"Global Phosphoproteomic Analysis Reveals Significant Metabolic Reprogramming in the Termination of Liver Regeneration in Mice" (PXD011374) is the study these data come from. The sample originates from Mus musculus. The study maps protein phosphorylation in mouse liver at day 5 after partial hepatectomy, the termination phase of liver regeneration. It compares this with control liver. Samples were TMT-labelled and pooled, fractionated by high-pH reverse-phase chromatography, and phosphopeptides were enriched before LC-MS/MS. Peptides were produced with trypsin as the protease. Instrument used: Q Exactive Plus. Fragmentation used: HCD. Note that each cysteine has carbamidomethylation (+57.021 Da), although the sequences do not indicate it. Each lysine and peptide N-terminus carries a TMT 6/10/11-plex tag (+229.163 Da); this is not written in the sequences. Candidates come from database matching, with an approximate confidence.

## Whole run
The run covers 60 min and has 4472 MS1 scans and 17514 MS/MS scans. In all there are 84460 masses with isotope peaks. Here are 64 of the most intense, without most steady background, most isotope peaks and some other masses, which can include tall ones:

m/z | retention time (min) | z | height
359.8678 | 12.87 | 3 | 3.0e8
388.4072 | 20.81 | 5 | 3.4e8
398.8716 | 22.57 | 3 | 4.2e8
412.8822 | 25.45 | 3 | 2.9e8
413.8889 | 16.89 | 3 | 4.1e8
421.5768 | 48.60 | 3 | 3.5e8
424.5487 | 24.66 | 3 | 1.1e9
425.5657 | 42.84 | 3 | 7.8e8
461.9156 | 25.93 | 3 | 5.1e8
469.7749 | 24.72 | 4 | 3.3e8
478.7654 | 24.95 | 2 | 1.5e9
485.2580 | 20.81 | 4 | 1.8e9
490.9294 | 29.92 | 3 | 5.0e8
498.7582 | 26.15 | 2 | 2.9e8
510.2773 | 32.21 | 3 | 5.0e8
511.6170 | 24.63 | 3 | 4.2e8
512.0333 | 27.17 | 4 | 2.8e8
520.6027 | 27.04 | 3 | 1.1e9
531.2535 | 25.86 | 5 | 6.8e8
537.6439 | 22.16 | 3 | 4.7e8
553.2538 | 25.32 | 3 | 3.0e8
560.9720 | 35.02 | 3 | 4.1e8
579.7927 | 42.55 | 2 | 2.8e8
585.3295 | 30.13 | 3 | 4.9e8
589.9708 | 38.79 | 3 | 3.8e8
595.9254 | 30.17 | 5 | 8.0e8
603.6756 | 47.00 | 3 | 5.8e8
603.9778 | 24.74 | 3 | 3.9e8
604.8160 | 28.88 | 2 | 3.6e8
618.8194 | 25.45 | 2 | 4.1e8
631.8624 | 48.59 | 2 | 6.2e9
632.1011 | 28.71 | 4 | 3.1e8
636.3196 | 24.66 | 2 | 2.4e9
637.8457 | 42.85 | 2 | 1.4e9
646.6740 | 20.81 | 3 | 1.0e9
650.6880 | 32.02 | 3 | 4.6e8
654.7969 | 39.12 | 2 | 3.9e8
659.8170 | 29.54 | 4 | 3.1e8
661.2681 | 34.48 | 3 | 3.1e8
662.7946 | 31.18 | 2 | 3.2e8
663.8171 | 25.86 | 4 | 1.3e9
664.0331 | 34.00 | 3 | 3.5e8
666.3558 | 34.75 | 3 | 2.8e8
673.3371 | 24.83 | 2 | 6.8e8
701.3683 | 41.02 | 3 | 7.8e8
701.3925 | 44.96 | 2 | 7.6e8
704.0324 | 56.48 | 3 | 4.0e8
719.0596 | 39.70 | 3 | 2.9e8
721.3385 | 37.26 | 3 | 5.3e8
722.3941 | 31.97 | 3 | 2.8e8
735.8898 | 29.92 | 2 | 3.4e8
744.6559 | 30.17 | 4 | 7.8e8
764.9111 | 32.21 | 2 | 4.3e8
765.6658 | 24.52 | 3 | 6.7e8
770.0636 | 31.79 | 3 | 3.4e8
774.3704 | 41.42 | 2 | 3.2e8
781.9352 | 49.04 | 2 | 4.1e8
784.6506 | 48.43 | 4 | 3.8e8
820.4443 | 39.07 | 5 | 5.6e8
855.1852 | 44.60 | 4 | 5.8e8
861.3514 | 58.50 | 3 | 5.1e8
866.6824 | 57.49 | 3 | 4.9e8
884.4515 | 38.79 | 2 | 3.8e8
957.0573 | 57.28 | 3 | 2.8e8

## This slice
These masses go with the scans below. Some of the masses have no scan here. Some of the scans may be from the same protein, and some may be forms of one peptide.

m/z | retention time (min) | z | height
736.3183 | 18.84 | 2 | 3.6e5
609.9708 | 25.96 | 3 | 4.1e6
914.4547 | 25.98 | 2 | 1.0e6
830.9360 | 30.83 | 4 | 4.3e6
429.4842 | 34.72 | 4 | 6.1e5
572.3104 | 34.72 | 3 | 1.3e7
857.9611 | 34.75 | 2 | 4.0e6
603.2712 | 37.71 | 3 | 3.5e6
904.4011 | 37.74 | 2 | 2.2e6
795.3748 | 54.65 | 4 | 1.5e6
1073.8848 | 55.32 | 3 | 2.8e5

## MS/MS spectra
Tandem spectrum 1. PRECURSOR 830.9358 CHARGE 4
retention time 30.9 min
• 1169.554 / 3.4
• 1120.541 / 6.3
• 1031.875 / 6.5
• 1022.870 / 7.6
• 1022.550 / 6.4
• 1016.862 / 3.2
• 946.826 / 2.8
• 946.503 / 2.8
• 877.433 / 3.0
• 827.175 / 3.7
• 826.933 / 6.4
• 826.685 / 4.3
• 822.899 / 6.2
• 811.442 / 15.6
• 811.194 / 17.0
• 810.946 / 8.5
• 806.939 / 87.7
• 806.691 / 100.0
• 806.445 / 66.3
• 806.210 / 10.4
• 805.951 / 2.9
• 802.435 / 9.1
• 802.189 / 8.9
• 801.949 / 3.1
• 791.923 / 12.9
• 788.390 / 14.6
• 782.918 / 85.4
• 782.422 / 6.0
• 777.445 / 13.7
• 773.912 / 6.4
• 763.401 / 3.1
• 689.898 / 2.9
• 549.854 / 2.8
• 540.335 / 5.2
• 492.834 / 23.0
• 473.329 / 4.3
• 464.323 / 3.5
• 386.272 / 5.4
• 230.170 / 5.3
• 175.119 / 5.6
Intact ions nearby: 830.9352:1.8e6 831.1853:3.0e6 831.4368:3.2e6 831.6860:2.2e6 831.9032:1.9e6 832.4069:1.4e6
Candidate peptides:
1) RPPKGEEGS[Phospho]EEEETENGPKPK (80%)
2) RPPKGEEGSEEEET[Phospho]ENGPKPK (5%)
Protein: RNA polymerase-associated protein CTR9 homolog (Ctr9, Q62018)
Marked peaks, assuming the first: [(230.170, "tag ion"), (386.272, "b1"), (464.323, "y4++"), (473.329, "y2"), (492.834, "y5++"), (549.854, "y6++"), (689.898, "b9-H3PO4++"), (806.445, "p-H3PO4++++"), (806.691, "p-H3PO4++++ iso1"), (806.939, "p-H3PO4++++ iso2"), (826.685, "p-NH3++++"), (826.933, "p-NH3++++ iso1")]

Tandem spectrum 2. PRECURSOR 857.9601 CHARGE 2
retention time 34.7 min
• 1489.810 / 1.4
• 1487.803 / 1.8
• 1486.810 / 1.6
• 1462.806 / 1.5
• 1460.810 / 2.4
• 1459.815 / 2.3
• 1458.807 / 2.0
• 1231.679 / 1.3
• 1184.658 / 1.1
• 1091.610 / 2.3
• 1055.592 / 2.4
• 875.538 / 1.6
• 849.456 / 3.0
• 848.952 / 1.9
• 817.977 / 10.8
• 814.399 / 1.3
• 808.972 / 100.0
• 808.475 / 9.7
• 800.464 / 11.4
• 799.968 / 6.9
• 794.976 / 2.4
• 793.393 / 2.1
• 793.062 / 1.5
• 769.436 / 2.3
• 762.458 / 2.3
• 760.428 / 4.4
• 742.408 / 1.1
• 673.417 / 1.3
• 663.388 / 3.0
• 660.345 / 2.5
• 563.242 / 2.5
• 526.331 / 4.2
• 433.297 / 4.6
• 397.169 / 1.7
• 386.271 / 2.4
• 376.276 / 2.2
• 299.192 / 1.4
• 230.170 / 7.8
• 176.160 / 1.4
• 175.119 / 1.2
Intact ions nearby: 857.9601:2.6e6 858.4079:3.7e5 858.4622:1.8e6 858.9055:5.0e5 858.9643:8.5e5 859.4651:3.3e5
Candidate peptides:
1) RAS[Phospho]SEIVTEGK (95%)
Protein: Sentrin-specific protease 7 (Senp7, Q8BUH8)
Marked peaks: [(230.170, "tag ion"), (376.276, "y1"), (386.271, "b1"), (433.297, "y2"), (526.331, "b3-H3PO4"), (663.388, "y4"), (742.408, "b5-H3PO4"), (762.458, "y5"), (808.972, "p-H3PO4++"), (848.952, "p-H2O++"), (849.456, "p-NH3++"), (875.538, "y6"), (1091.610, "y8"), (1184.658, "b9-H3PO4"), (1231.679, "y10-H3PO4")]

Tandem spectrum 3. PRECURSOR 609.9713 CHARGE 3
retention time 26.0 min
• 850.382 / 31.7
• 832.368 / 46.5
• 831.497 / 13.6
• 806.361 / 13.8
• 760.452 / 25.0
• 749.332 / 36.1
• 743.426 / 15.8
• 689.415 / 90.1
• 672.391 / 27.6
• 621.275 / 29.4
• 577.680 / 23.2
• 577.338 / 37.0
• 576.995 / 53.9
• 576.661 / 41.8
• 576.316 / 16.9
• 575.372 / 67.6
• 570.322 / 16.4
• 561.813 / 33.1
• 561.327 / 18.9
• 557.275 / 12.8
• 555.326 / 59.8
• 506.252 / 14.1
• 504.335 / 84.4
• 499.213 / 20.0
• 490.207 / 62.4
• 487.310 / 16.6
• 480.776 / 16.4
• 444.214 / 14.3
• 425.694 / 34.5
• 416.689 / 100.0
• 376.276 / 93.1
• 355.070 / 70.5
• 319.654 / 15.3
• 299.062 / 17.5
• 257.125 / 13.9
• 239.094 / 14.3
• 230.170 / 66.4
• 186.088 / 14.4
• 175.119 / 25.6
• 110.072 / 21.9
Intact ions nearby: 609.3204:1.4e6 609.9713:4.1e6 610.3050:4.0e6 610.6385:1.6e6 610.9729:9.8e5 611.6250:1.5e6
Candidate peptides:
1) EM[Oxidation]DQTM[Oxidation]AANAQK (99%)
Protein: UMP-CMP kinase (Cmpk1, Q9DBP5)
Marked peaks: [(186.088, "internal AN"), (230.170, "tag ion"), (257.125, "internal AAN"), (376.276, "y1"), (487.310, "y2-NH3"), (504.335, "y2"), (506.252, "b2"), (557.275, "b3-CH4SO"), (575.372, "y3"), (621.275, "b3"), (672.391, "y4-NH3"), (689.415, "y4"), (743.426, "y5-NH3"), (749.332, "b4"), (760.452, "y5"), (831.497, "y6"), (832.368, "b5-H2O"), (850.382, "b5")]

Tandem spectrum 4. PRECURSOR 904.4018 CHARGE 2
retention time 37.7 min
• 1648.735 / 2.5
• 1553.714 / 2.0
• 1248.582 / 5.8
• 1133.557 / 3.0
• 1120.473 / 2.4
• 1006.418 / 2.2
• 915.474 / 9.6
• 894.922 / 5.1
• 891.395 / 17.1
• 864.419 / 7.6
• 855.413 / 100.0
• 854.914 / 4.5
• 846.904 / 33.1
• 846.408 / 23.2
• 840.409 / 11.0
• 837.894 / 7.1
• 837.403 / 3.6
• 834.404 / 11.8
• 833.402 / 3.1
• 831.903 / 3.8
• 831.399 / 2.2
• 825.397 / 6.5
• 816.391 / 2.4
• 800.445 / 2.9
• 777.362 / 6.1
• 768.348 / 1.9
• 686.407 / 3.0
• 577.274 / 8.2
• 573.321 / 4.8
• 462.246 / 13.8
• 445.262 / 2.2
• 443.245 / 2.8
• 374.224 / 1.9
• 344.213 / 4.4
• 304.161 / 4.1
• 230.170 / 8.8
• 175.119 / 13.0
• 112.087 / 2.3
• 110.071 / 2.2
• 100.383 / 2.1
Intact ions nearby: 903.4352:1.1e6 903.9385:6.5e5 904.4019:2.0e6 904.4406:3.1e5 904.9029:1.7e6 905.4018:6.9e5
Candidate peptides:
1) GSSFQS[Phospho]GRDDTWR (45%)
2) GSS[Phospho]FQSGRDDTWR (45%)
Protein: Exocyst complex component 2 (Exoc2, Q9D4H1)
Marked peaks, assuming the first: [(112.087, "immonium R-NH3"), (175.119, "y1"), (230.170, "tag ion"), (374.224, "b2"), (443.245, "b3-H2O"), (462.246, "y3"), (577.274, "y4"), (768.348, "b12-H3PO4++"), (855.413, "p-H3PO4++"), (1133.557, "b9-H3PO4"), (1248.582, "b10-H3PO4")]

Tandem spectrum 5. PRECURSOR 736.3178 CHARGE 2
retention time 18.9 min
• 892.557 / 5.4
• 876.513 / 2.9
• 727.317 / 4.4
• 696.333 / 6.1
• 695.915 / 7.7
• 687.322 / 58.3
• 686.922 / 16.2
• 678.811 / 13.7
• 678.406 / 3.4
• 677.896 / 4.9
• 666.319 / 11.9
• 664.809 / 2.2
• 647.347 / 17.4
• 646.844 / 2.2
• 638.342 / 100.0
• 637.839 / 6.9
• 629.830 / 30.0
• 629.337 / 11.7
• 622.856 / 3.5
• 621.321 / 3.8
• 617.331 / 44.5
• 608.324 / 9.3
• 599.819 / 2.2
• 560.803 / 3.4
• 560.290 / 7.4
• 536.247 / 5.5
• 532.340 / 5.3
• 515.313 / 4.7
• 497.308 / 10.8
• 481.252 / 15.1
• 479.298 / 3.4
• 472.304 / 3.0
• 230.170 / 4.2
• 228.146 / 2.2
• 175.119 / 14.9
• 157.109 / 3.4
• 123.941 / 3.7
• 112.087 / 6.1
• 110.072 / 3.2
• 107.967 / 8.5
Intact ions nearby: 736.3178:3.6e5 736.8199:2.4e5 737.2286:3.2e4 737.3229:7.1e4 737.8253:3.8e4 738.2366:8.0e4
Candidate peptides:
1) ERS[Phospho]RS[Phospho]YER (80%)
Protein: Cyclin-L2 (Ccnl2, Q9JJA7), if the peptide is right
Marked peaks: [(112.087, "immonium R-NH3"), (157.109, "y1-H2O"), (175.119, "y1"), (230.170, "tag ion"), (497.308, "b2-H2O"), (515.313, "b2"), (536.247, "y4-H3PO4"), (687.322, "p-H3PO4++"), (727.317, "p-H2O++")]

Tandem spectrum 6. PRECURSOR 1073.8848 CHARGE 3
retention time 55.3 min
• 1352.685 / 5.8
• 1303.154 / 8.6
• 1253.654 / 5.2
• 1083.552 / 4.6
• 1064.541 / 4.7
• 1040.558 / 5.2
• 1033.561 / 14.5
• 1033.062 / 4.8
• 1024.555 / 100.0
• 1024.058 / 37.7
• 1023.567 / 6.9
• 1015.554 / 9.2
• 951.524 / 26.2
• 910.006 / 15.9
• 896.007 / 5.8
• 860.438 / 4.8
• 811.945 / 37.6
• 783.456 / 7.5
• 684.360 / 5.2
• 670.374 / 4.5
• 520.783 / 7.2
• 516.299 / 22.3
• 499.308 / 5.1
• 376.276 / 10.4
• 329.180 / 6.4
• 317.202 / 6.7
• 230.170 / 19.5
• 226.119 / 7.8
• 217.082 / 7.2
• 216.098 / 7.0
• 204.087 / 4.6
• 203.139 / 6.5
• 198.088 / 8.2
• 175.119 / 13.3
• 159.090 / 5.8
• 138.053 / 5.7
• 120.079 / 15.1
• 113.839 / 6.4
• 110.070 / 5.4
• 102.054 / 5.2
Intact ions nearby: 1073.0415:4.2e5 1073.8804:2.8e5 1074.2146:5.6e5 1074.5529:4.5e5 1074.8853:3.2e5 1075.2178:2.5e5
Candidate peptides:
1) GTQPGLQEAQQVRPVT[Phospho]PSGFSEVVGSALA (85%)
Protein: tRNA-dihydrouridine(16/17) synthase [NAD(P)(+)]-like (Dus1l, Q8C2P3)
Marked peaks: [(102.054, "immonium E"), (120.079, "immonium F"), (198.088, "internal GSA-H2O"), (203.139, "y2"), (216.098, "internal GSA"), (230.170, "tag ion"), (329.180, "internal GSAL"), (516.299, "b3"), (670.374, "b5"), (783.456, "b6"), (811.945, "b13++"), (910.006, "b15++"), (951.524, "b16-H3PO4++"), (1040.558, "b8"), (1083.552, "b18-H2O++"), (1253.654, "b22-H3PO4++")]

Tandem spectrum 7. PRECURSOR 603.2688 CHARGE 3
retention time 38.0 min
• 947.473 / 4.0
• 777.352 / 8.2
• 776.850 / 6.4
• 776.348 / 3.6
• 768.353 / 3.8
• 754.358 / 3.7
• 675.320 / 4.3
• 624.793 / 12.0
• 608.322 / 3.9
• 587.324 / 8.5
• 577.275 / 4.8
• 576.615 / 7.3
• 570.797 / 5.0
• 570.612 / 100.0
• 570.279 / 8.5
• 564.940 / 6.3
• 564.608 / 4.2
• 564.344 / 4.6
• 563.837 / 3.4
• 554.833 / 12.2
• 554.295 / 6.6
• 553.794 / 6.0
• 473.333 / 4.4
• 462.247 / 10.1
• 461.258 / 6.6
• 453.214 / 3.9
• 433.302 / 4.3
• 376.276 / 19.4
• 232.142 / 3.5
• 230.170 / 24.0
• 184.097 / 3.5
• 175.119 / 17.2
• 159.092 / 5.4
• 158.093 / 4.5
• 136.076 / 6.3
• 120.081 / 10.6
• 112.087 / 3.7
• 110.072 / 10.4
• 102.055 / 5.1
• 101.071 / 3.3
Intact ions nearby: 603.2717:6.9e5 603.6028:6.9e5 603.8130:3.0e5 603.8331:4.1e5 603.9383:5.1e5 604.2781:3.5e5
Candidate peptides:
1) GSSFQS[Phospho]GRDDTWR (98%)
Protein: Exocyst complex component 2 (Exoc2, Q9D4H1)
Marked peaks: [(101.071, "immonium Q"), (112.087, "immonium R-NH3"), (120.081, "immonium F"), (158.093, "y1-NH3"), (159.092, "immonium W"), (175.119, "y1"), (230.170, "tag ion"), (453.214, "y7++"), (461.258, "b3"), (462.247, "y3"), (570.612, "p-H3PO4+++"), (577.275, "y4"), (608.322, "b4"), (624.793, "b10-H3PO4++"), (675.320, "b11-H3PO4++"), (768.353, "b12-H3PO4++")]

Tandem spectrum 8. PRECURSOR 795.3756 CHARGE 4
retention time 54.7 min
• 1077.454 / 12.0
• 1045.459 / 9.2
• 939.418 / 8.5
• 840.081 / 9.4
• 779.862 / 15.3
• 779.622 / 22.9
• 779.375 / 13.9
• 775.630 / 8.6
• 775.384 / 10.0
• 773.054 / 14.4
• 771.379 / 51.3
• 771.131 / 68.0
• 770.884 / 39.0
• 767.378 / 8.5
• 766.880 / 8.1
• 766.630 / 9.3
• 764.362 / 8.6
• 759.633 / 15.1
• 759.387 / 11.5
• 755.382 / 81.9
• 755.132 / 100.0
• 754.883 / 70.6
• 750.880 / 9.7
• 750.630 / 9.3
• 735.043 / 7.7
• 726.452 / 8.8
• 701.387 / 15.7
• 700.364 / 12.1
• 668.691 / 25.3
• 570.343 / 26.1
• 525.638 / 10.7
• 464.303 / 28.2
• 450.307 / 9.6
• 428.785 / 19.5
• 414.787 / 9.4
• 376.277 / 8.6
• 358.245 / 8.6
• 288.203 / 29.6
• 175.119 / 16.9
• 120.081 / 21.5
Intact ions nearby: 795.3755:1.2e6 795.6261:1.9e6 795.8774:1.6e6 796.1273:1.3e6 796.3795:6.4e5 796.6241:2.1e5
Candidate peptides: no confident match

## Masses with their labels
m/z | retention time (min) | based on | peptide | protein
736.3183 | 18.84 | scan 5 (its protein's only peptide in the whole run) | ERS[Phospho]RS[Phospho]YER (uncertain) | Ccnl2, if the peptide is right (rests on one peptide)
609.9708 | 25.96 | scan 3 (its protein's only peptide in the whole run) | EM[Oxidation]DQTM[Oxidation]AANAQK | Cmpk1 (rests on one peptide)
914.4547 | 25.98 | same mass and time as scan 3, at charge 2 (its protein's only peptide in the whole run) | EM[Oxidation]DQTM[Oxidation]AANAQK | Cmpk1 (rests on one peptide)
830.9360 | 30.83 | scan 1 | RPPKGEEGS[Phospho]EEEETENGPKPK (site uncertain) | Ctr9
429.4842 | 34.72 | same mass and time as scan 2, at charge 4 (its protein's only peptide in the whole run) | RAS[Phospho]SEIVTEGK | Senp7 (rests on one peptide)
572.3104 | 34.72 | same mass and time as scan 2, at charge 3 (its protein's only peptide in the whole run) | RAS[Phospho]SEIVTEGK | Senp7 (rests on one peptide)
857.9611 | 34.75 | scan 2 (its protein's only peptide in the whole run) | RAS[Phospho]SEIVTEGK | Senp7 (rests on one peptide)
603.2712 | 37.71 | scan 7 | GSSFQS[Phospho]GRDDTWR | Exoc2
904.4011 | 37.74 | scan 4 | GSSFQS[Phospho]GRDDTWR (site uncertain) | Exoc2
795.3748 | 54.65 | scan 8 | unlabelled | -
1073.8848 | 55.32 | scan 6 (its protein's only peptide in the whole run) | GTQPGLQEAQQVRPVT[Phospho]PSGFSEVVGSALA | Dus1l (rests on one peptide)